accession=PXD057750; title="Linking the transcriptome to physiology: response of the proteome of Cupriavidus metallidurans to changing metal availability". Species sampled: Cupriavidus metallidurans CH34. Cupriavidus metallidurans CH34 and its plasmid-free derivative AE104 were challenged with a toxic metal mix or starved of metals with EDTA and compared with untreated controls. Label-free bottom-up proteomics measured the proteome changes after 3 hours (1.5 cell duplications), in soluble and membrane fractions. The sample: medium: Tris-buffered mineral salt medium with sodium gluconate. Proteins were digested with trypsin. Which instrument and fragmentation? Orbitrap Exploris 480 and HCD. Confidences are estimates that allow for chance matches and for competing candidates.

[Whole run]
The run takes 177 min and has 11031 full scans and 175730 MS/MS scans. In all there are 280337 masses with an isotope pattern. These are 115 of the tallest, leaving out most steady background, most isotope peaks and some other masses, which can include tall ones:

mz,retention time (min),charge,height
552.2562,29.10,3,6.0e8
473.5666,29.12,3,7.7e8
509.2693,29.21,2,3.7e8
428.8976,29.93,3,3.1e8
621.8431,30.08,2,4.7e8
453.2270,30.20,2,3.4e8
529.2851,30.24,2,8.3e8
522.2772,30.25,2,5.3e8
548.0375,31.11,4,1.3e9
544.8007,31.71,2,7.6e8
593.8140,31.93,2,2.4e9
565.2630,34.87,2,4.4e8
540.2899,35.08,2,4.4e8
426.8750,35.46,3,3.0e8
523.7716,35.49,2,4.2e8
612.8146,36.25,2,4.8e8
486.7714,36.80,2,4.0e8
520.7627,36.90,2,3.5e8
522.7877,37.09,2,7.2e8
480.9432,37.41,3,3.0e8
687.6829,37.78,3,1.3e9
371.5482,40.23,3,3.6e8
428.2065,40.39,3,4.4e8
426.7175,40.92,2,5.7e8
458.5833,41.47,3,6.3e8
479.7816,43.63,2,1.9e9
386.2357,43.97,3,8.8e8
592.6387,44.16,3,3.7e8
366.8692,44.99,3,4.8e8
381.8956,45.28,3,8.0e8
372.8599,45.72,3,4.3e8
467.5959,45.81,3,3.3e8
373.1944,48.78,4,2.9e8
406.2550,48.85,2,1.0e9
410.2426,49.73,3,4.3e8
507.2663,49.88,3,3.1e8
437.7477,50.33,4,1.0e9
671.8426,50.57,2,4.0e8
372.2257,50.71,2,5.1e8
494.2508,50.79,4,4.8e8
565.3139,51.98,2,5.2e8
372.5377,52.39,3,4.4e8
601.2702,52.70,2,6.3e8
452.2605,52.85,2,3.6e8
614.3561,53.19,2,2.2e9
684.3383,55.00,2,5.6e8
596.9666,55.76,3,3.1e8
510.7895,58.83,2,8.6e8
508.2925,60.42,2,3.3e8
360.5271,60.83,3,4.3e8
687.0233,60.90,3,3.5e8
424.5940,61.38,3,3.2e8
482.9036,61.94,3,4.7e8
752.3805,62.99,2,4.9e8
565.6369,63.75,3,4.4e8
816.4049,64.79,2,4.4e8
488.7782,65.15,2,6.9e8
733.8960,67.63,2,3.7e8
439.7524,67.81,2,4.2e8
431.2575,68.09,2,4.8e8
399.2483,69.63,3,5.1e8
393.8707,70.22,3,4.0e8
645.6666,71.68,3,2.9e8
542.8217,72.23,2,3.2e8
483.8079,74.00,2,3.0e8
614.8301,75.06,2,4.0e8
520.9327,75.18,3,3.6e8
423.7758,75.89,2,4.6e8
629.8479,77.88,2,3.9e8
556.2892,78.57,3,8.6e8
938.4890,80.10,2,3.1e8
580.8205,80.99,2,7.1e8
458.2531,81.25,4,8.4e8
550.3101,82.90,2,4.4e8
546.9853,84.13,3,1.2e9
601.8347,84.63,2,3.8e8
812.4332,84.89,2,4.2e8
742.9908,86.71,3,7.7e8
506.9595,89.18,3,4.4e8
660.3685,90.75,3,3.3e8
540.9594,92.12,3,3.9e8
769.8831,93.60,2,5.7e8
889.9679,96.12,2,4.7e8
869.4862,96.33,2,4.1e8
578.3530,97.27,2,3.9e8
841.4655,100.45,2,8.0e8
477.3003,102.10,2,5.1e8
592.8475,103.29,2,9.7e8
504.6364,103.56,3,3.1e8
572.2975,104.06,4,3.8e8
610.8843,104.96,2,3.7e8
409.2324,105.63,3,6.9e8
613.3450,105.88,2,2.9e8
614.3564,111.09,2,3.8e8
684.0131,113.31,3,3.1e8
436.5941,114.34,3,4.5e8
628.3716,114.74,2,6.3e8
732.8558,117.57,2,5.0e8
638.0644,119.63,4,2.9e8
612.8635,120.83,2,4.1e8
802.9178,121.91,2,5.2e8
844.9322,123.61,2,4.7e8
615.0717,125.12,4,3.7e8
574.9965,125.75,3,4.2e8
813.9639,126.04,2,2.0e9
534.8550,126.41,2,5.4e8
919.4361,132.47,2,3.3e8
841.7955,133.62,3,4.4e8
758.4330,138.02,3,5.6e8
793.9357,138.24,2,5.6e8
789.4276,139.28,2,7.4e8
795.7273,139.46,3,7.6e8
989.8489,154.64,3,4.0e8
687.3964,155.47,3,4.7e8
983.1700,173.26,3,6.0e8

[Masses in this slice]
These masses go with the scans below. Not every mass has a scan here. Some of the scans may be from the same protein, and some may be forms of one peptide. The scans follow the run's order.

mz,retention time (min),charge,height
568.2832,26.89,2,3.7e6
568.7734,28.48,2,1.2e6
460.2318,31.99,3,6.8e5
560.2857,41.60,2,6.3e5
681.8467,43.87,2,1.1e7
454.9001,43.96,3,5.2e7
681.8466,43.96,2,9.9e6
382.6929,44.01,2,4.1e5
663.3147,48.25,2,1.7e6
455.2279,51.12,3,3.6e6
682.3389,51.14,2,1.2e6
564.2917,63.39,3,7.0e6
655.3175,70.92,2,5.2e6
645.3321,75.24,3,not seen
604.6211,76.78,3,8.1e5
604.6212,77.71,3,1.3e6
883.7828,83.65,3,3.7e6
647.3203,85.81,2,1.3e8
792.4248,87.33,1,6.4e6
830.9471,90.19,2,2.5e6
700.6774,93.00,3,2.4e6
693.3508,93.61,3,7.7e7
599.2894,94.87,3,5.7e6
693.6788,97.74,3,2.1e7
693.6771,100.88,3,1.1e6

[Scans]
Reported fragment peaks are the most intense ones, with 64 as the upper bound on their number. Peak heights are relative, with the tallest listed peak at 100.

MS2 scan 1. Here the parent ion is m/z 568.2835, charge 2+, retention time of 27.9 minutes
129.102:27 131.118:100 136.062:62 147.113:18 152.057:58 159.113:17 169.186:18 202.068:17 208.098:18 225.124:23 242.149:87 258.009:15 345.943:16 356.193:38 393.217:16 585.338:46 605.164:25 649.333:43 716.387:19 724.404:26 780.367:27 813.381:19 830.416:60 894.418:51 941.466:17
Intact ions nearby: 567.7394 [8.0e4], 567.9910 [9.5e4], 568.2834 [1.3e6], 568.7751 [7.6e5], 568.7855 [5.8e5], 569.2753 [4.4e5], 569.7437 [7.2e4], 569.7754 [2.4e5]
Peaks accounted for: 147.113 y_1, 393.217 y_3, 649.333 y_6, 780.367 y_7, 894.418 y_8, 242.149 b_2, 356.193 b_3, 129.102 y_1-H2O, 585.338 y_6-CH4SO, 830.416 y_8-CH4SO, 225.124 b_2-NH3
Proposed sequence: LQNMGAQM(+15.99)VK
Assignment confidence: 99%

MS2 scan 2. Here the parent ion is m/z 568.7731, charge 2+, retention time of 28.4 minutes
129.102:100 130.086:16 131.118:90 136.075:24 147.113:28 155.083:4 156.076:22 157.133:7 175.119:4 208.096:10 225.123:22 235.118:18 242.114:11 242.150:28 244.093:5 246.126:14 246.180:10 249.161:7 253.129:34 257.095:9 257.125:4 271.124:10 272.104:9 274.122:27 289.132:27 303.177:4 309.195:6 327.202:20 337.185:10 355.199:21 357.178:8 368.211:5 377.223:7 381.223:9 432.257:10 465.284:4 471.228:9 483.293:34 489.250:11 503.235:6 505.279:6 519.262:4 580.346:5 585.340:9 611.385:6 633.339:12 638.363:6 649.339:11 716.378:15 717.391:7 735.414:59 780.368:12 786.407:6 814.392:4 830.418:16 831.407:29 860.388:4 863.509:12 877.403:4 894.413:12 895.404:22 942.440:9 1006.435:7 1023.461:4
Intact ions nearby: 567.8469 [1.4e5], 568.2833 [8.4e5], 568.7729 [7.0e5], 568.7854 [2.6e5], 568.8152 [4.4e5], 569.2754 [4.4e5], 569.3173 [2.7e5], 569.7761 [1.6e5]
Against scan 1, this peptide measures about 0.98 Da heavier. Shared peaks include scan 1's b_2, y_1 and y_7. Moved by the same mass: scan 1's b_3 to 357.178, y_8 to 895.404.
Peaks accounted for: 147.113 y_1, 246.180 y_2, 377.223 y_3, 505.279 y_4, 633.339 y_6, 780.368 y_7, 895.404 y_8, 1023.461 y_9, 242.150 b_2, 357.178 b_3, 129.102 y_1-H2O, 130.086 y_1-NH3, 716.378 y_7-CH4SO, 831.407 y_8-CH4SO, 1006.435 y_9-NH3, 225.123 b_2-NH3
Proposed sequence: LQN(+0.98)M(+15.99)GAQMVK
Assignment confidence: 99%

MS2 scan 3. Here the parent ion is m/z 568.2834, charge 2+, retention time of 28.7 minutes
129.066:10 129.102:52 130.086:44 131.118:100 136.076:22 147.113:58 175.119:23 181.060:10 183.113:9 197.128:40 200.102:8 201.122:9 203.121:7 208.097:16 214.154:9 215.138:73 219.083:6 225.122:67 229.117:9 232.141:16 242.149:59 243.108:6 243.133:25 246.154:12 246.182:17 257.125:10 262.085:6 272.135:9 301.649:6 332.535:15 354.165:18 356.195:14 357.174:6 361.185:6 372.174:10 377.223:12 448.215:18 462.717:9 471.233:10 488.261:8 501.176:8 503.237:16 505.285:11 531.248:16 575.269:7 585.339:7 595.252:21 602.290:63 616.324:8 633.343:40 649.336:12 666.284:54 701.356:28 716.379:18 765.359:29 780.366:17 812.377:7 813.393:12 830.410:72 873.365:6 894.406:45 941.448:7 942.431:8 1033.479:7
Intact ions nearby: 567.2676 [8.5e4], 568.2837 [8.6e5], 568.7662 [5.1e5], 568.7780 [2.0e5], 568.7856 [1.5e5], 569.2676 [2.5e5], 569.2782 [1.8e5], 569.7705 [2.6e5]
Same precursor as scan 1. A modification may sit on another residue here, which would move the fragments between the two sites. Recurring here: that scan's b_2, b_3, y_1, y_7 and y_8.
Peaks accounted for: 147.113 y_1, 246.182 y_2, 377.223 y_3, 505.285 y_4, 633.343 y_6, 780.366 y_7, 894.406 y_8, 242.149 b_2, 356.195 b_3, 503.237 b_4, 129.102 y_1-H2O, 130.086 y_1-NH3, 488.261 y_4-NH3, 616.324 y_6-NH3, 716.379 y_7-CH4SO, 225.122 b_2-NH3, 873.365 b_8-NH3, 214.154 a_2, 257.125 int. GAQ
Proposed sequence: LQNM(+15.99)GAQMVK
Assignment confidence: 99%
Probable second peptide in the scan: ELEVAM(+15.99)SEGR, 2+, precursor 568.77. Ions: 175.119 y_1, 232.141 y_2, 243.133 b_2, 361.185 y_3, 448.215 y_4, 595.252 y_5, 666.284 y_6, 765.359 y_7

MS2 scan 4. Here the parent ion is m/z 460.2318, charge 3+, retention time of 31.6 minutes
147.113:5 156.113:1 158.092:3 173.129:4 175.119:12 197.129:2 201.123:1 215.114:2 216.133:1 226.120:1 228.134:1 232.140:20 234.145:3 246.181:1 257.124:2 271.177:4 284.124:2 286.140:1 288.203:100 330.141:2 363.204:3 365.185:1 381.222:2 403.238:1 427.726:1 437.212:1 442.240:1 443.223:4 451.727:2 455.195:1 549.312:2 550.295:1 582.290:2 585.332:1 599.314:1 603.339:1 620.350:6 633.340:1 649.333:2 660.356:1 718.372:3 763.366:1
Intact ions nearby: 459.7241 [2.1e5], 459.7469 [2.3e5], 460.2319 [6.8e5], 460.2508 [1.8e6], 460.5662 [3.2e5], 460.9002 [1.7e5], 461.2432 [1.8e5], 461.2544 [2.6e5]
Peaks accounted for: 147.113 y_1, 246.181 y_2, 633.340 y_6, 599.314 b_5, 226.120 b_2-H2O, 582.290 b_5-NH3, 216.133 a_2
Proposed sequence: DKLQNM(+15.99)GAQMVK
Assignment confidence: 50%
Other contenders: DKLQNMGAQM(+15.99)VK (confidence 40%)
The doubt is over which residue is modified.

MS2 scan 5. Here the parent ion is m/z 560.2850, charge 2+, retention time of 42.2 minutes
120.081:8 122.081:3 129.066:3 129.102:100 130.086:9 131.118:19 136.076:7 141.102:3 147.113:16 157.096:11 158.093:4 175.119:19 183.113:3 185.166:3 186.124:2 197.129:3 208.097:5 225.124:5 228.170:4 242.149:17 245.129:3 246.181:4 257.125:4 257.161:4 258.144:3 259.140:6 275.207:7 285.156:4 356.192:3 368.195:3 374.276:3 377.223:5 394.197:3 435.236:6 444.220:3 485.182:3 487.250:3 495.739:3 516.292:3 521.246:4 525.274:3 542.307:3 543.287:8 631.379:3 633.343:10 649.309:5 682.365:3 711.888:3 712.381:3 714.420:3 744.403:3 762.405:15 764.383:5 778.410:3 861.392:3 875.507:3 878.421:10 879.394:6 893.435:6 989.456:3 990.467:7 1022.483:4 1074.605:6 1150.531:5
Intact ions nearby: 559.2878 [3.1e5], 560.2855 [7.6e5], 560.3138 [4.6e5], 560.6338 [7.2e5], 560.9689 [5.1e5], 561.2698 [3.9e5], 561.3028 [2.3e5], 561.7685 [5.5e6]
Against scan 3, this peptide measures about 16.00 Da lighter. Shared peaks include scan 3's b_2, b_3, y_1, y_2, y_3 and y_6. Shifted by that mass: that scan's y_7 to 764.383, y_8 to 878.421.
Peaks accounted for: 147.113 y_1, 246.181 y_2, 377.223 y_3, 633.343 y_6, 764.383 y_7, 878.421 y_8, 242.149 b_2, 356.192 b_3, 129.102 y_1-H2O, 130.086 y_1-NH3, 228.170 y_2-H2O, 861.392 y_8-NH3, 989.456 y_9-NH3, 225.124 b_2-NH3
Proposed sequence: LQNMGAQMVK
Assignment confidence: 99%

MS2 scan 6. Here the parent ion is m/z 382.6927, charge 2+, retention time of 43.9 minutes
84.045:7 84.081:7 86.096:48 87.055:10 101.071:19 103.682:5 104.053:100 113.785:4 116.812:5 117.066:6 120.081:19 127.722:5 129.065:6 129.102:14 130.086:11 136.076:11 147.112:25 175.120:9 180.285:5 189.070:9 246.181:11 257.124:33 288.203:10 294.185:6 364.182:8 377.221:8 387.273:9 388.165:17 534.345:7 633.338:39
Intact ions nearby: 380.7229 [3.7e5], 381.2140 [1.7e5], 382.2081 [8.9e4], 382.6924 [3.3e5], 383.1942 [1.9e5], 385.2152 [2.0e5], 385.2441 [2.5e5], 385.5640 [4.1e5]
Compared with scan 5, the neutral mass is about 355.18 Da lighter. Shared peaks include scan 5's y_1, y_2, y_3 and y_6.
Peaks accounted for: 147.112 y_1, 246.181 y_2, 377.221 y_3, 633.338 y_6, 189.070 b_2, 388.165 b_4, 129.102 y_1-H2O, 130.086 y_1-NH3, 129.065 int. GA, 257.124 int. GAQ, 84.045 immonium Q-NH3, 84.081 immonium K-NH3, 101.071 immonium Q, 104.053 immonium M
Proposed sequence: MGAQMVK
Assignment confidence: 99%

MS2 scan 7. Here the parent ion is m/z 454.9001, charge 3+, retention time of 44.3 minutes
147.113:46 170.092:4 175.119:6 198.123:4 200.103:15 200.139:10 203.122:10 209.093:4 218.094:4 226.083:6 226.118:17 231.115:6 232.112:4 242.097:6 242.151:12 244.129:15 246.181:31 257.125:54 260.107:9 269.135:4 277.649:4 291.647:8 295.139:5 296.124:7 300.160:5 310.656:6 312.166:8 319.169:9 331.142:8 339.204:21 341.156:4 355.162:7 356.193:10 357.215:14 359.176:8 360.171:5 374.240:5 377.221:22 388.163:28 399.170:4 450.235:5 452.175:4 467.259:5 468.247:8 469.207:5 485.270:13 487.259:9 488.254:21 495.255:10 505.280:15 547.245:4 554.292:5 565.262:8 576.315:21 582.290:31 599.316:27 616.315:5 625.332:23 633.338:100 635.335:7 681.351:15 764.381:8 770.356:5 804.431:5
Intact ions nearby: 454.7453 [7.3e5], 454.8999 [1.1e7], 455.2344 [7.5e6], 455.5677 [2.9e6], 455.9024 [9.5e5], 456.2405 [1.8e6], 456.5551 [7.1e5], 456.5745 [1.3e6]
Compared with scan 5, this peptide measures about 243.12 Da heavier. Shared peaks include scan 5's y_1, y_2, y_3, y_6 and y_7. Shifted by that mass: scan 5's b_2 to 485.270 (b_4 here), b_3 to 599.316 (b_5 here).
Peaks accounted for: 147.113 y_1, 246.181 y_2, 377.221 y_3, 505.280 y_4, 576.315 y_5, 633.338 y_6, 764.381 y_7, 244.129 b_2, 357.215 b_3, 485.270 b_4, 599.316 b_5, 300.160 b_5^2, 488.254 y_4-NH3, 616.315 y_6-NH3, 226.118 b_2-H2O, 339.204 b_3-H2O, 467.259 b_4-H2O, 468.247 b_4-NH3, 582.290 b_5-NH3, 291.647 b_5-NH3^2, 770.356 b_7-NH3, 200.103 int. AQ, 203.122 int. MV-CO, 231.115 int. MV, 232.112 int. QM-CO, 242.151 int. LQ, 257.125 int. GAQ, 260.107 int. QM, 331.142 int. AQM, 356.193 int. LQN, 359.176 int. QMV, 388.163 int. MGAQ
Proposed sequence: DKLQNMGAQMVK
Assignment confidence: 99%

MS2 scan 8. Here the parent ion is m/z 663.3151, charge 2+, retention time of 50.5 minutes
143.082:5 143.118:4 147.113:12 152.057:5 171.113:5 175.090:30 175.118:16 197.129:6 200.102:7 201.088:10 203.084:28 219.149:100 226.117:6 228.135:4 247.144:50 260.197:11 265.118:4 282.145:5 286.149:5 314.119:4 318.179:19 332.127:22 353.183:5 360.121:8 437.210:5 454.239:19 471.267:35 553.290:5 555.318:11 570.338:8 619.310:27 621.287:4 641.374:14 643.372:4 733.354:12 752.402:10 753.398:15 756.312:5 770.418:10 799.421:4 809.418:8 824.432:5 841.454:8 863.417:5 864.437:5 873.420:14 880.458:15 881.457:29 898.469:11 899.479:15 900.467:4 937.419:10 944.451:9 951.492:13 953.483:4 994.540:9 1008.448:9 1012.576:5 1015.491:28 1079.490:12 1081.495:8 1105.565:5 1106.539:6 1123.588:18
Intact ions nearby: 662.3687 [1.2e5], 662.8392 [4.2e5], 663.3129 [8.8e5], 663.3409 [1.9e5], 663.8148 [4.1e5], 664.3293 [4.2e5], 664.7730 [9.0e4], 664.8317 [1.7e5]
Peaks accounted for: 147.113 y_1, 260.197 y_2, 619.310 y_5, 733.354 y_6, 937.419 y_8, 1008.448 y_9, 1079.490 y_10, 247.144 b_2, 318.179 b_3, 944.451 y_9-CH4SO, 1015.491 y_10-CH4SO, 219.149 a_2, 200.102 int. AAG, 360.121 int. PM(+15.99)D
Proposed sequence: FVAAGM(+15.99)NPM(+15.99)DLK
Assignment confidence: 99%

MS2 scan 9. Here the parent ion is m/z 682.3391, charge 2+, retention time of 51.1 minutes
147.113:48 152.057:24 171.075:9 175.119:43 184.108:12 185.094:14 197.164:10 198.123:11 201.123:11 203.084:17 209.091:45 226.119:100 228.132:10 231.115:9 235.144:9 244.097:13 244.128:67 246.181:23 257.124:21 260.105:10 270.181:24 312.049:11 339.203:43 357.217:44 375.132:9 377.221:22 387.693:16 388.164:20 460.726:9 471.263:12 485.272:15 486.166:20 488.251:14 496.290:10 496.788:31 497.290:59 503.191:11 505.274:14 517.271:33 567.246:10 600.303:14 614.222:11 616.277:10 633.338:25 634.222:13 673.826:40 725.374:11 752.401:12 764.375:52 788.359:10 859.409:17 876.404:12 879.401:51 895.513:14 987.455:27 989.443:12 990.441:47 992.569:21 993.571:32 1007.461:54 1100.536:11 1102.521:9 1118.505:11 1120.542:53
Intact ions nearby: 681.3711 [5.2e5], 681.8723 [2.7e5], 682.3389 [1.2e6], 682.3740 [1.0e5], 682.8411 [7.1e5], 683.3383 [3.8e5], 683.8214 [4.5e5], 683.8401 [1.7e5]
Against scan 7, this peptide measures about 0.99 Da heavier. Shared peaks include scan 7's b_3, b_4, y_1, y_2, y_3, y_4, y_6 and y_7. Shifted by that mass: that scan's b_5 to 600.303.
Peaks accounted for: 147.113 y_1, 246.181 y_2, 377.221 y_3, 505.274 y_4, 633.338 y_6, 764.375 y_7, 879.401 y_8, 1007.461 y_9, 1120.542 y_10, 244.128 b_2, 357.217 b_3, 485.272 b_4, 600.303 b_5, 788.359 b_7, 987.455 b_9, 1118.505 b_10, 488.251 y_4-NH3, 990.441 y_9-NH3, 226.119 b_2-H2O, 339.203 b_3-H2O, 673.826 p-NH3^2, 231.115 int. MV, 257.124 int. GAQ, 260.105 int. QM, 375.132 int. QN(+0.98)M, 388.164 int. MGAQ
Proposed sequence: DKLQN(+0.98)MGAQMVK
Assignment confidence: 99%

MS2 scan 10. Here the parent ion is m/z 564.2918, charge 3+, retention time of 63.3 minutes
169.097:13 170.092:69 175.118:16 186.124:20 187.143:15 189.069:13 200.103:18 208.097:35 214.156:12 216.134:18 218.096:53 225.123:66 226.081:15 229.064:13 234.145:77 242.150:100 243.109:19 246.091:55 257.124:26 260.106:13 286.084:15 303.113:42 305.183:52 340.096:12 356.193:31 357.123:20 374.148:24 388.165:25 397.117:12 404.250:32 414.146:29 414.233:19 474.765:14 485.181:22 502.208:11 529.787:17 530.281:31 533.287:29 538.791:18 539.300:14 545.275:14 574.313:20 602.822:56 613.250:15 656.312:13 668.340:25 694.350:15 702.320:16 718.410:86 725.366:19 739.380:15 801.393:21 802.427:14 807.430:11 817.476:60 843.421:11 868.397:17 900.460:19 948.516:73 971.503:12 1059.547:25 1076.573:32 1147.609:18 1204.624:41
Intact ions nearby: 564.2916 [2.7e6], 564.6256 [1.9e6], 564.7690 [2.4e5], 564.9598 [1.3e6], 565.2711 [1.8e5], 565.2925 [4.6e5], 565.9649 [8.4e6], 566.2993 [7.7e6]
Compared with scan 5, this peptide measures about 571.30 Da heavier. Recurring here: scan 5's b_2 and b_3. Shifted by that mass: that scan's y_1 to 718.410 (y_6 here), y_2 to 817.476 (y_7 here), y_3 to 948.516 (y_8 here), y_6 to 1204.624 (y_11 here).
Peaks accounted for: 234.145 y_2, 305.183 y_3, 404.250 y_4, 533.287 y_5, 718.410 y_6, 817.476 y_7, 948.516 y_8, 474.765 y_8^2, 1076.573 y_9, 538.791 y_9^2, 1147.609 y_10, 574.313 y_10^2, 1204.624 y_11, 602.822 y_11^2, 668.340 y_12^2, 725.366 y_13^2, 242.150 b_2, 356.193 b_3, 216.134 y_2-H2O, 1059.547 y_9-NH3, 529.787 y_9-H2O^2, 530.281 y_9-NH3^2, 225.123 b_2-NH3, 214.156 a_2, 189.069 int. MG, 200.103 int. AQ, 218.096 int. NM-CO, 243.109 int. QN, 246.091 int. NM, 257.124 int. GAQ, 260.106 int. QM, 303.113 int. NMG, 374.148 int. QNM, 388.165 int. MGAQ, 414.233 int. VK(+57.02)E, 545.275 int. MVK(+57.02)E
Proposed sequence: LQNMGAQMVK(+57.02)EVASK
Assignment confidence: 90%

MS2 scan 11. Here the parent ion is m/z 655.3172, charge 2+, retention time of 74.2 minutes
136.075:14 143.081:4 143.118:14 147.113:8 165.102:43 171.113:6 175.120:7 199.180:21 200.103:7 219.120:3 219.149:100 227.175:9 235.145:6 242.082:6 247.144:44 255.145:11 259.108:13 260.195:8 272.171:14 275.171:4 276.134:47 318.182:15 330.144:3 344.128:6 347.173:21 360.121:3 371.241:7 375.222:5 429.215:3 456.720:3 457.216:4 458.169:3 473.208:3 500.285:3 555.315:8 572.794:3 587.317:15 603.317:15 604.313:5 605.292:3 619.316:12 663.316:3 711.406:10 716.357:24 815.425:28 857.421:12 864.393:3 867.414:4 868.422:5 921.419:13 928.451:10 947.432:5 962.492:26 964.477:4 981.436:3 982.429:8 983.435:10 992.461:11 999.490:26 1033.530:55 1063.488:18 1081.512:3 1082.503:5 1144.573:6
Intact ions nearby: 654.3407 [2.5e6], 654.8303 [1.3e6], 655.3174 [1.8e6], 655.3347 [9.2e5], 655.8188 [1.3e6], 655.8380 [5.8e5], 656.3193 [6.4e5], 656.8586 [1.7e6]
Compared with scan 8, the neutral mass is about 16.00 Da lighter. Recurring here: that scan's b_2, b_3, y_1 and y_2. Moved by the same mass: that scan's y_5 to 603.317, y_8 to 921.419, y_9 to 992.461, y_10 to 1063.488.
Peaks accounted for: 147.113 y_1, 260.195 y_2, 375.222 y_3, 603.317 y_5, 864.393 y_7, 921.419 y_8, 992.461 y_9, 1063.488 y_10, 247.144 b_2, 318.182 b_3, 857.421 y_8-CH4SO, 928.451 y_9-CH4SO, 999.490 y_10-CH4SO, 219.149 a_2, 200.103 int. AAG, 344.128 int. PMD, 458.169 int. NPMD
Proposed sequence: FVAAGM(+15.99)NPMDLK
Assignment confidence: 70%
Other contenders: FVAAGMNPM(+15.99)DLK (confidence 25%)
The doubt is over which residue is modified.
Probable second peptide in the scan: FQAFVESEVPR, 2+, precursor 654.83. Ions: 175.120 y_1, 272.171 y_2, 276.134 b_2, 347.173 b_3, 371.241 y_3, 500.285 y_4, 587.317 y_5, 716.357 y_6, 815.425 y_7, 962.492 y_8, 1033.530 y_9

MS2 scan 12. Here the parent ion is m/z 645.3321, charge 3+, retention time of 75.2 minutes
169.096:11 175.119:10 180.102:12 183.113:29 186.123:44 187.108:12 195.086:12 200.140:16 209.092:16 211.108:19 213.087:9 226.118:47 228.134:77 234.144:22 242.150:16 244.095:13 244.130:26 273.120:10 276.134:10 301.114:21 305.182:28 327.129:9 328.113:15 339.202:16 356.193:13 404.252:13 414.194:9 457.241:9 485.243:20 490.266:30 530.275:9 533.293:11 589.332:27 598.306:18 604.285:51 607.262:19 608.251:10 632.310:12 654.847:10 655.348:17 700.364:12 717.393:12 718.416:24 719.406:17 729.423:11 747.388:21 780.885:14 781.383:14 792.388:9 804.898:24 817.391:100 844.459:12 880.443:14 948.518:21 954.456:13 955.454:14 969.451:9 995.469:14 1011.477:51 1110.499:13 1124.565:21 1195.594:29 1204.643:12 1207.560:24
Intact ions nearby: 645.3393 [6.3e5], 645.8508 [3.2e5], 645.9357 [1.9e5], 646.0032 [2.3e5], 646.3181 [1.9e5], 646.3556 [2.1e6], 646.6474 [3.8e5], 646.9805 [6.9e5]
Against scan 10, this peptide measures about 243.12 Da heavier. The peaks in common include scan 10's y_2, y_3, y_4, y_5, y_6, y_8 and y_11.
Peaks accounted for: 234.144 y_2, 305.182 y_3, 404.252 y_4, 533.293 y_5, 718.416 y_6, 948.518 y_8, 1204.643 y_11, 244.130 b_2, 530.275 y_9-NH3^2, 780.885 y_14-NH3^2, 226.118 b_2-H2O, 339.202 b_3-H2O, 969.451 b_9-NH3, 781.383 y_14-NH3^2 isotope
Proposed sequence: DKLQNMGAQMVK(+57.02)EVASK
Assignment confidence: 90%

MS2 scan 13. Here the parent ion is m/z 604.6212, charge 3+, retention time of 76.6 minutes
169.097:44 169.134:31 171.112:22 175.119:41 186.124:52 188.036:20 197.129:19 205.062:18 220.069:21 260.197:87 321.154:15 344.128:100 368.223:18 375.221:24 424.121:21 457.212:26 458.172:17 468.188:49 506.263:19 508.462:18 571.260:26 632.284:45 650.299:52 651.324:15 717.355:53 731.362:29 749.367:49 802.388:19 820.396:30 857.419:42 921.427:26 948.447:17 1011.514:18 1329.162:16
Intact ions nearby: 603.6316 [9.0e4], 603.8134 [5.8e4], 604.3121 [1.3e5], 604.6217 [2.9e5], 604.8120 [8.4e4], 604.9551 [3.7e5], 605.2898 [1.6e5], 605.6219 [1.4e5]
Peaks accounted for: 260.197 y_2, 375.221 y_3, 506.263 y_4, 717.355 y_6, 921.427 y_8, 650.299 b_5, 749.367 b_6, 820.396 b_7, 948.447 b_9, 857.419 y_8-CH4SO, 632.284 b_5-H2O, 731.362 b_6-H2O, 802.388 b_7-H2O, 171.112 int. VA, 205.062 int. GM(+15.99), 344.128 int. PMD, 457.212 int. PMDL, 458.172 int. NPMD
Proposed sequence: (+57.02)-EGMKFVAAGM(+15.99)NPMDLK
Assignment confidence: 60%
Other contenders: EGMK(+57.02)FVAAGM(+15.99)NPMDLK (confidence 15%)
The doubt is over which residue is modified.

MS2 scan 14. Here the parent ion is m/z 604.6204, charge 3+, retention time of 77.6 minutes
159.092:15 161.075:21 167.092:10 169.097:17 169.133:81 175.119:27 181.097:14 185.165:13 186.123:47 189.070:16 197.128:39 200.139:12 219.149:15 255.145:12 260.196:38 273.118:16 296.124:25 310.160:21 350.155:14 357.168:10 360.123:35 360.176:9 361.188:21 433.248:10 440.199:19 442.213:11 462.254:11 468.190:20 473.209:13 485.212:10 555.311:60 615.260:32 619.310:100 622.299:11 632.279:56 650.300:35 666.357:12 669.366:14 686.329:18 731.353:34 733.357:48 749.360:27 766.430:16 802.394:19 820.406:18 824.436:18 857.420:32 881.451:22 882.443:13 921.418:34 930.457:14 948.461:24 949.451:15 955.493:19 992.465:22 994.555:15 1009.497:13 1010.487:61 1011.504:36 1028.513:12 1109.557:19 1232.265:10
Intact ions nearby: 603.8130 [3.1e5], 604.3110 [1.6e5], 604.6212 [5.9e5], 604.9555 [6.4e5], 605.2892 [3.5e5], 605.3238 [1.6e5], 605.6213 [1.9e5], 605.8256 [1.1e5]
Relative to scan 8, this peptide measures about 486.22 Da heavier. Recurring here: scan 8's y_2, y_5 and y_6.
Peaks accounted for: 260.196 y_2, 619.310 y_5, 310.160 y_5^2, 733.357 y_6, 921.418 y_8, 992.465 y_9, 650.300 b_5, 749.360 b_6, 820.406 b_7, 948.461 b_9, 555.311 y_5-CH4SO, 857.420 y_8-CH4SO, 485.212 b_4-H2O, 632.279 b_5-H2O, 731.353 b_6-H2O, 802.394 b_7-H2O, 930.457 b_9-H2O, 622.299 a_5, 360.123 int. PM(+15.99)D, 473.209 int. PM(+15.99)DL
Proposed sequence: EGMK(+57.02)FVAAGMNPM(+15.99)DLK
Assignment confidence: 60%
Other contenders: (+57.02)-EGMKFVAAGMNPM(+15.99)DLK (confidence 5%)
The doubt is over which residue is modified.

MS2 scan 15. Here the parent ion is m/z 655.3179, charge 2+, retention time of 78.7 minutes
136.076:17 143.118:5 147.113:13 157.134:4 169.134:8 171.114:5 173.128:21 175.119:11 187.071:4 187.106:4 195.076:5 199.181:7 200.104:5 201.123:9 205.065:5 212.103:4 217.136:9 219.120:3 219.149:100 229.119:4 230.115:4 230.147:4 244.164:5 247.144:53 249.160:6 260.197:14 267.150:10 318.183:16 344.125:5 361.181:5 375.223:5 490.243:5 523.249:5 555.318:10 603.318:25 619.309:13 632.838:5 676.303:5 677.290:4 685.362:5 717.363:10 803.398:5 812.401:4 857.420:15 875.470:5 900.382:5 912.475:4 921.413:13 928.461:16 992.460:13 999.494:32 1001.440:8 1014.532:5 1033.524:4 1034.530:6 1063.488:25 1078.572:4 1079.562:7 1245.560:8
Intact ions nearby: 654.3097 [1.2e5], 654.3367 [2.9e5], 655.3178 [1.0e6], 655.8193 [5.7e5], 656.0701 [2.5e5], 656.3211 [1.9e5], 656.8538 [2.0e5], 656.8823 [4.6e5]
Relative to scan 8, the neutral mass is about 15.99 Da lighter. The peaks in common include scan 8's b_2, b_3, y_1 and y_2. Shifted by that mass: scan 8's y_5 to 603.318, y_6 to 717.363, y_8 to 921.413, y_9 to 992.460, y_10 to 1063.488.
Peaks accounted for: 147.113 y_1, 260.197 y_2, 375.223 y_3, 603.318 y_5, 717.363 y_6, 921.413 y_8, 992.460 y_9, 1063.488 y_10, 247.144 b_2, 318.183 b_3, 857.420 y_8-CH4SO, 928.461 y_9-CH4SO, 999.494 y_10-CH4SO, 523.249 y_10-H2O^2, 219.149 a_2, 143.118 int. VA-CO, 171.114 int. VA, 200.104 int. AAG, 201.123 int. DL-CO, 205.065 int. GM(+15.99), 212.103 int. NP, 229.119 int. DL, 344.125 int. PMD
Proposed sequence: FVAAGM(+15.99)NPMDLK
Assignment confidence: 98%

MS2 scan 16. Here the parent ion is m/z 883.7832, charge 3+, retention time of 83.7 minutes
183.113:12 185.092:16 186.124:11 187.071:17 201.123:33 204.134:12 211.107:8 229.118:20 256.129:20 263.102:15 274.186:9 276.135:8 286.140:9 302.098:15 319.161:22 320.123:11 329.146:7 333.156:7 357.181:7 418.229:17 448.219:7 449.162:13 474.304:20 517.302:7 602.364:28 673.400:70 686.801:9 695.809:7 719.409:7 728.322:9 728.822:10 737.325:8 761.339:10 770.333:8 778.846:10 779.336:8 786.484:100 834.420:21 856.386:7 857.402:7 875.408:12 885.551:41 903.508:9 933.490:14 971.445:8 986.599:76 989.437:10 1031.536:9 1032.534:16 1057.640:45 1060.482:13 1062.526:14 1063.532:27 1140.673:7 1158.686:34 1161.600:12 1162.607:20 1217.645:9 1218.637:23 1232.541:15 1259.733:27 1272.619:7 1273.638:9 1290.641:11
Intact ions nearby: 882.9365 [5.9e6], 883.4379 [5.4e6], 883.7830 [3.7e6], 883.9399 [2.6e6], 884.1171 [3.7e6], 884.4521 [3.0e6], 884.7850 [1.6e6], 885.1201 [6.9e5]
Peaks accounted for: 274.186 y_2, 474.304 y_4, 602.364 y_5, 673.400 y_6, 786.484 y_7, 885.551 y_8, 986.599 y_9, 1057.640 y_10, 1158.686 y_11, 1259.733 y_12, 229.118 b_2, 875.408 b_8, 1060.482 b_10, 1232.541 b_12, 695.809 b_14^2, 1140.673 y_11-H2O, 211.107 b_2-H2O, 857.402 b_8-H2O, 971.445 b_9-H2O, 686.801 b_14-H2O^2, 737.325 b_15-H2O^2, 201.123 a_2
Proposed sequence: EVASK(+57.02)TSDNAGDGTTTATVLAQSIVR
Assignment confidence: 45%
Other contenders: (+57.02)-EVASKTSDNAGDGTTTATVLAQSIVR (confidence 35%)
The doubt is over which residue is modified.

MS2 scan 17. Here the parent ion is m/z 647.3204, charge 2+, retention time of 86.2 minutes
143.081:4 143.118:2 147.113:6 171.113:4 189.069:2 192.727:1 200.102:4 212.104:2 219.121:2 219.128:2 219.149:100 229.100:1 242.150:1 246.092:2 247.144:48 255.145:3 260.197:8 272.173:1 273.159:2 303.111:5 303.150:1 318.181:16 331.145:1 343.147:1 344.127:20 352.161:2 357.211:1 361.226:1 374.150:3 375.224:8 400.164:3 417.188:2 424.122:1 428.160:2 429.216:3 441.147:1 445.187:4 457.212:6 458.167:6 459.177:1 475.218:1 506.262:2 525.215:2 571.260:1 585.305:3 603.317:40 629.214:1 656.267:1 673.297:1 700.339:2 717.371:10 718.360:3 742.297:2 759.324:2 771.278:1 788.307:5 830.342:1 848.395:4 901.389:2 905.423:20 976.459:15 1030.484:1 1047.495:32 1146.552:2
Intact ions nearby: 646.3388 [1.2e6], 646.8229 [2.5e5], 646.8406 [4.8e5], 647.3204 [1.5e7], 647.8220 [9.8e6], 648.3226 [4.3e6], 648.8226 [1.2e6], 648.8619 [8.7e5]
Against scan 15, the neutral mass is about 16.00 Da lighter. Shared peaks include scan 15's b_2, b_3, y_1, y_2, y_3 and y_5. Shifted by that mass: scan 15's y_8 to 905.423, y_9 to 976.459, y_10 to 1047.495.
Peaks accounted for: 147.113 y_1, 260.197 y_2, 375.224 y_3, 506.262 y_4, 603.317 y_5, 848.395 y_7, 905.423 y_8, 976.459 y_9, 1047.495 y_10, 1146.552 y_11, 247.144 b_2, 318.181 b_3, 357.211 y_3-H2O, 585.305 y_5-H2O, 700.339 y_6-NH3, 219.149 a_2, 143.081 int. AA, 143.118 int. VA-CO, 171.113 int. VA, 189.069 int. GM, 200.102 int. AAG, 212.104 int. NP, 229.100 int. PM, 242.150 int. VAA, 246.092 int. MN, 303.111 int. GMN, 331.145 int. AAGM, 344.127 int. PMD, 374.150 int. AGMN, 400.164 int. GMNP, 457.212 int. PMDL, 458.167 int. NPMD
Proposed sequence: FVAAGMNPMDLK
Assignment confidence: 99%

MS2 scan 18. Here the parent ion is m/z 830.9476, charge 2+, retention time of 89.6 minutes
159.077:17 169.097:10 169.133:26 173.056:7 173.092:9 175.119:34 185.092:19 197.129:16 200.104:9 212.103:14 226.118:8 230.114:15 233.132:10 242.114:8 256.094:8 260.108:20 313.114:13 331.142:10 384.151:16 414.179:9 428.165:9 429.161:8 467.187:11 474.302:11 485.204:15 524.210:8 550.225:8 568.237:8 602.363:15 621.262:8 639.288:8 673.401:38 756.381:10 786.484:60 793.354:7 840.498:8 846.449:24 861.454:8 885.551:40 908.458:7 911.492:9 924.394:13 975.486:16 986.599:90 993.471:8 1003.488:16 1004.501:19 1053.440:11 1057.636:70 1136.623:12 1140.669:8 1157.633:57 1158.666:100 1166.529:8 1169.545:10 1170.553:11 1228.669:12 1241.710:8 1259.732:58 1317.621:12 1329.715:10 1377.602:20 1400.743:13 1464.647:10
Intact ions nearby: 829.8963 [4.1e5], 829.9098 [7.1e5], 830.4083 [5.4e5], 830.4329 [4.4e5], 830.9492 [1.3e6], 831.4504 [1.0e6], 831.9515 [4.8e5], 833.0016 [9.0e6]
Peaks accounted for: 175.119 y_1, 474.302 y_4, 602.363 y_5, 673.401 y_6, 786.484 y_7, 885.551 y_8, 986.599 y_9, 1057.636 y_10, 1259.732 y_12, 1140.669 y_11-H2O, 1241.710 y_12-H2O, 384.151 b_5-H2O, 485.204 b_6-H2O, 1170.553 b_13-NH3, 159.077 int. GT, 173.056 int. GD, 173.092 int. TA, 200.104 int. AQ
Proposed sequence: AGDGTTTATVLAQSIVR
Assignment confidence: 99%

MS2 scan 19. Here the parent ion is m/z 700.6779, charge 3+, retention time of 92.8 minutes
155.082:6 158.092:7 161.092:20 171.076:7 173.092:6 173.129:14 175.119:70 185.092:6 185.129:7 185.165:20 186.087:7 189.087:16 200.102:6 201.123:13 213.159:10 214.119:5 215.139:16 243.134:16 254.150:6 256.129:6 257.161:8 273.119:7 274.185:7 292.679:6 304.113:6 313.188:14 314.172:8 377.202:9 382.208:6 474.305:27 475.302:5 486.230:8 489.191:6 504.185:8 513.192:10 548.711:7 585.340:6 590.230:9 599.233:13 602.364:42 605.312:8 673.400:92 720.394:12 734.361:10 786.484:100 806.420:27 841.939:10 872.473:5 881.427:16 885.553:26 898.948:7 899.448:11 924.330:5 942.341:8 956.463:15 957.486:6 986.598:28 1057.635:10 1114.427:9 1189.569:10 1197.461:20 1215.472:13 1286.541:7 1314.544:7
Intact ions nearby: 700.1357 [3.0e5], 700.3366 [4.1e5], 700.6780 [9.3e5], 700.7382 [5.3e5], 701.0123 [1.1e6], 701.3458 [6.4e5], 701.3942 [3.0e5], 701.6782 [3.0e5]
Compared with scan 18, the neutral mass is about 439.13 Da heavier. The peaks in common include scan 18's y_1, y_4, y_5, y_6, y_7, y_8, y_9 and y_10.
Peaks accounted for: 175.119 y_1, 274.185 y_2, 474.305 y_4, 602.364 y_5, 673.400 y_6, 786.484 y_7, 885.553 y_8, 986.598 y_9, 1057.635 y_10, 806.420 y_16^2, 841.939 y_17^2, 189.087 b_2, 304.113 b_3, 489.191 b_5, 942.341 b_10, 1114.427 b_12, 1215.472 b_13, 1314.544 b_14, 158.092 y_1-NH3, 257.161 y_2-NH3, 585.340 y_5-NH3, 292.679 y_5-H2O^2, 171.076 b_2-H2O, 924.330 b_10-H2O, 1197.461 b_13-H2O, 161.092 a_2, 1286.541 a_14, 155.082 int. TA-H2O, 173.092 int. TA, 173.129 int. TV-CO, 185.129 int. LA, 185.165 int. VL-CO, 186.087 int. NA, 200.102 int. AQ, 201.123 int. TV, 213.159 int. VL, 313.188 int. LAQ
Proposed sequence: TSDNAGDGTTTATVLAQSIVR plus a sodium ion in place of a proton (+21.982 Da), site not determined
Assignment confidence: 90%

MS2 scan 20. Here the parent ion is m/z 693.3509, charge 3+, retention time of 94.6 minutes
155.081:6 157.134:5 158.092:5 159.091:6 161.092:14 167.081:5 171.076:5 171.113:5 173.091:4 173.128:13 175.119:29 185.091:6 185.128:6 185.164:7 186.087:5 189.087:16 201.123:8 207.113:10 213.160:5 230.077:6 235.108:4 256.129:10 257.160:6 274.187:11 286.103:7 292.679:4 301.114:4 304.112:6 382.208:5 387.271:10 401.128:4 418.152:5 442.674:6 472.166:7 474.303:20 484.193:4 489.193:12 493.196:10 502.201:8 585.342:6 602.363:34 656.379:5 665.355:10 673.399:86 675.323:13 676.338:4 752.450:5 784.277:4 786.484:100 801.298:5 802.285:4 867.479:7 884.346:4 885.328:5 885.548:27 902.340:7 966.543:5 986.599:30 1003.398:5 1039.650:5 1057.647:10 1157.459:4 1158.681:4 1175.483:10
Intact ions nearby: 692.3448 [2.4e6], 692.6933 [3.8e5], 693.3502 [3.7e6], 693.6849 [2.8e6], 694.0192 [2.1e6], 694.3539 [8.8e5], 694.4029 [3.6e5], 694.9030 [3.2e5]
Relative to scan 19, this peptide measures about 21.98 Da lighter. Shared peaks include scan 19's y_1, y_2, y_4, y_5, y_6, y_7, y_8 and y_9.
Peaks accounted for: 175.119 y_1, 274.187 y_2, 387.271 y_3, 474.303 y_4, 602.363 y_5, 673.399 y_6, 786.484 y_7, 885.548 y_8, 986.599 y_9, 1158.681 y_11, 189.087 b_2, 304.112 b_3, 418.152 b_4, 489.193 b_5, 158.092 y_1-NH3, 257.160 y_2-NH3, 292.679 y_5-H2O^2, 171.076 b_2-H2O, 286.103 b_3-H2O, 401.128 b_4-NH3, 472.166 b_5-NH3, 801.298 b_9-H2O, 802.285 b_9-NH3, 902.340 b_10-H2O, 1003.398 b_11-H2O, 1175.483 b_13-H2O, 161.092 a_2, 155.081 int. TA-H2O, 157.134 int. LA-CO, 173.091 int. TA, 173.128 int. TV-CO, 185.128 int. LA, 185.164 int. VL-CO, 186.087 int. NA, 201.123 int. TV, 213.160 int. VL, 230.077 int. DN, 301.114 int. DNA
Proposed sequence: TSDNAGDGTTTATVLAQSIVR
Assignment confidence: 99%

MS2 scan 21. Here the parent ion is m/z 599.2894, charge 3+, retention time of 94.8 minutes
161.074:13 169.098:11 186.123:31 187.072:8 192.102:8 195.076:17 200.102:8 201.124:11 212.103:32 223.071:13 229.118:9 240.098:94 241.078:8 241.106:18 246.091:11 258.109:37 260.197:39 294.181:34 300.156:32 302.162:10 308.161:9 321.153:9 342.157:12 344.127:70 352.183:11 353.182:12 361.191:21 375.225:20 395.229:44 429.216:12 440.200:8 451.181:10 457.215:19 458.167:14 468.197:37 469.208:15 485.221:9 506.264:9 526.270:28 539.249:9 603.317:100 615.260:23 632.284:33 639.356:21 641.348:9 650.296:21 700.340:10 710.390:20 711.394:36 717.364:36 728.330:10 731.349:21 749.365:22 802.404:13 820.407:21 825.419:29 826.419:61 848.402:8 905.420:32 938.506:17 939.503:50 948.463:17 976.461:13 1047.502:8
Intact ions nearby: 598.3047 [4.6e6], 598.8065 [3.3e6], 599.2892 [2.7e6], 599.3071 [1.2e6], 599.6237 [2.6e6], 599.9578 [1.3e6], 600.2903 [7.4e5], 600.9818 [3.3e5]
Against scan 17, the neutral mass is about 502.22 Da heavier. Shared peaks include that scan's y_2, y_3, y_4, y_5, y_7, y_8, y_9 and y_10. Moved by the same mass: that scan's b_2 to 749.365 (b_6 here), b_3 to 820.407 (b_7 here).
Peaks accounted for: 260.197 y_2, 375.225 y_3, 506.264 y_4, 603.317 y_5, 302.162 y_5^2, 717.364 y_6, 848.402 y_7, 905.420 y_8, 976.461 y_9, 1047.502 y_10, 187.072 b_2, 650.296 b_5, 749.365 b_6, 820.407 b_7, 948.463 b_9, 700.340 y_6-NH3, 485.221 b_4-H2O, 632.284 b_5-H2O, 731.349 b_6-H2O, 200.102 int. AAG, 344.127 int. PMD, 457.215 int. PMDL
Proposed sequence: EGMK(+57.02)FVAAGMNPMDLK
Assignment confidence: 65%
Other contenders: (+57.02)-EGMKFVAAGMNPMDLK (confidence 5%)
The doubt is over which residue is modified.

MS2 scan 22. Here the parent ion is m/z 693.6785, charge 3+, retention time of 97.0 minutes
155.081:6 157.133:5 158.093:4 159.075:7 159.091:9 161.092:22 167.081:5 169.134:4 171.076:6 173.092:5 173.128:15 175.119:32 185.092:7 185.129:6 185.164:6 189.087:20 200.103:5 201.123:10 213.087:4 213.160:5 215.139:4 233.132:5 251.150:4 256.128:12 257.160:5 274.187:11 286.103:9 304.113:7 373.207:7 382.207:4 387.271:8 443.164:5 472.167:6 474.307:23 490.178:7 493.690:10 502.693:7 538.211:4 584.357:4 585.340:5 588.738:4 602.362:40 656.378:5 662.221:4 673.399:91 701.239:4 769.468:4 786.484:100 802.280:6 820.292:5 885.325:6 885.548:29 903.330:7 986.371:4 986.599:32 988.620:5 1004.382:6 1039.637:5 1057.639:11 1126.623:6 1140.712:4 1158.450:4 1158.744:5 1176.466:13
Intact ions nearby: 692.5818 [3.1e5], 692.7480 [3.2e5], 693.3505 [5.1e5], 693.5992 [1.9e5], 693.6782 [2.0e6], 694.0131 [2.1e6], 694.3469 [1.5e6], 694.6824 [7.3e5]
Compared with scan 20, this peptide measures about 0.98 Da heavier. Recurring here: scan 20's y_2, y_3, y_4, y_5, y_6, y_7, y_8 and y_9. Moved by the same mass: that scan's b_5 to 490.178.
Peaks accounted for: 175.119 y_1, 274.187 y_2, 387.271 y_3, 474.307 y_4, 602.362 y_5, 673.399 y_6, 786.484 y_7, 885.548 y_8, 986.599 y_9, 1057.639 y_10, 189.087 b_2, 304.113 b_3, 490.178 b_5, 662.221 b_7, 820.292 b_9, 158.093 y_1-NH3, 257.160 y_2-NH3, 584.357 y_5-H2O, 585.340 y_5-NH3, 656.378 y_6-NH3, 171.076 b_2-H2O, 286.103 b_3-H2O, 472.167 b_5-H2O, 701.239 b_8-H2O, 802.280 b_9-H2O, 903.330 b_10-H2O, 1004.382 b_11-H2O, 1176.466 b_13-H2O, 161.092 a_2, 155.081 int. TA-H2O, 157.133 int. LA-CO, 159.075 int. GT, 173.092 int. TA, 173.128 int. TV-CO, 185.129 int. LA, 185.164 int. VL-CO, 200.103 int. AQ, 201.123 int. TV, 213.160 int. VL, 373.207 int. TATV
Proposed sequence: TSDN(+0.98)AGDGTTTATVLAQSIVR
Assignment confidence: 95%

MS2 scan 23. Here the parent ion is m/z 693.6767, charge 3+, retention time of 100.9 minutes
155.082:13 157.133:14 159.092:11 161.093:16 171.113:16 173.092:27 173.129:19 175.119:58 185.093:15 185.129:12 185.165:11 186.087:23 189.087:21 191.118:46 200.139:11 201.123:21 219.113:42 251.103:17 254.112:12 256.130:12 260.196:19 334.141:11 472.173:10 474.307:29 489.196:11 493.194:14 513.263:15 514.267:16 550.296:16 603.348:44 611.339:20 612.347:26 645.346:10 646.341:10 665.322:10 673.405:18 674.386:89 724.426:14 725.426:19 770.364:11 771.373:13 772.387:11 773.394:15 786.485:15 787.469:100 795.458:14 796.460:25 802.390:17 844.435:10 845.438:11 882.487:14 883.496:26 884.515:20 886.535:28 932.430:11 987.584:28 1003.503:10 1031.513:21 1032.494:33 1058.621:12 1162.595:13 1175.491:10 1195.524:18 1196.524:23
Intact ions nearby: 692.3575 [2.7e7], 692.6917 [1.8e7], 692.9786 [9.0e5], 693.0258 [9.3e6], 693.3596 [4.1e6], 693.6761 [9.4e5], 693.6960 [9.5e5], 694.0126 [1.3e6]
Same precursor as scan 22, but 4 min later. A modification may sit on another residue here, which would move the fragments between the two sites. Recurring here: that scan's b_2, y_1 and y_4.
Peaks accounted for: 175.119 y_1, 474.307 y_4, 603.348 y_5, 674.386 y_6, 787.469 y_7, 886.535 y_8, 987.584 y_9, 1058.621 y_10, 189.087 b_2, 489.196 b_5, 472.173 b_5-NH3, 1175.491 b_13-H2O, 161.093 a_2
Proposed sequence: TSDNAGDGTTTATVLAQ(+0.98)SIVR
Assignment confidence: 99%

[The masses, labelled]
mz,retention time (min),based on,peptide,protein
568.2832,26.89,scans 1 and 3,LQNM(+15.99)GAQMVK,groEL
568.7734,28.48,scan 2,LQN(+0.98)M(+15.99)GAQMVK,groEL
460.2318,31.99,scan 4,DKLQNM(+15.99)GAQMVK (site uncertain),groEL
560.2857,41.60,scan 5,LQNMGAQMVK,groEL
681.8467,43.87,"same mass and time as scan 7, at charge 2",DKLQNMGAQMVK,groEL
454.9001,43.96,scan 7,DKLQNMGAQMVK,groEL
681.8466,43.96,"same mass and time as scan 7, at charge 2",DKLQNMGAQMVK,groEL
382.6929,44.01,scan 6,MGAQMVK,groEL
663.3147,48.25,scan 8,FVAAGM(+15.99)NPM(+15.99)DLK,groEL
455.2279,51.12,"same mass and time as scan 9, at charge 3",DKLQN(+0.98)MGAQMVK,groEL
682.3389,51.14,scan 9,DKLQN(+0.98)MGAQMVK,groEL
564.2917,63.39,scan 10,LQNMGAQMVK(+57.02)EVASK,groEL
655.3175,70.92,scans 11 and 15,FVAAGM(+15.99)NPMDLK,groEL
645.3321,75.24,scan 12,DKLQNMGAQMVK(+57.02)EVASK,groEL
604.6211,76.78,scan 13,(+57.02)-EGMKFVAAGM(+15.99)NPMDLK (uncertain),"groEL, if the peptide is right"
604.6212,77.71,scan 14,EGMK(+57.02)FVAAGMNPM(+15.99)DLK (uncertain),"groEL, if the peptide is right"
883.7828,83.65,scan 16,EVASK(+57.02)TSDNAGDGTTTATVLAQSIVR (only a guess),"groEL, if the peptide is right"
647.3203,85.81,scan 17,FVAAGMNPMDLK,groEL
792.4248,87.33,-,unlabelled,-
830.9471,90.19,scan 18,AGDGTTTATVLAQSIVR,groEL
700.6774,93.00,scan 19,"TSDNAGDGTTTATVLAQSIVR and a sodium ion in place of a proton (+21.982 Da), position not fixed by the fragments",groEL
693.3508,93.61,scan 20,TSDNAGDGTTTATVLAQSIVR,groEL
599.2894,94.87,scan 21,EGMK(+57.02)FVAAGMNPMDLK (uncertain),"groEL, if the peptide is right"
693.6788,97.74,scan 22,TSDN(+0.98)AGDGTTTATVLAQSIVR,groEL
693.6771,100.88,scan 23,TSDNAGDGTTTATVLAQ(+0.98)SIVR,groEL

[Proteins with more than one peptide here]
- Scans 1, 2, 3, 4, 5, 6, 7, 8, 9, 10, 11, 12, 15, 17, 18, 19, 20, 22 and 23: 8 peptides of Chaperonin GroEL (groEL, Q1LQS4). These scans cover residues 64-101 and 106-117 of its 547 residues. Scans 13, 14, 16 and 21 may belong here too.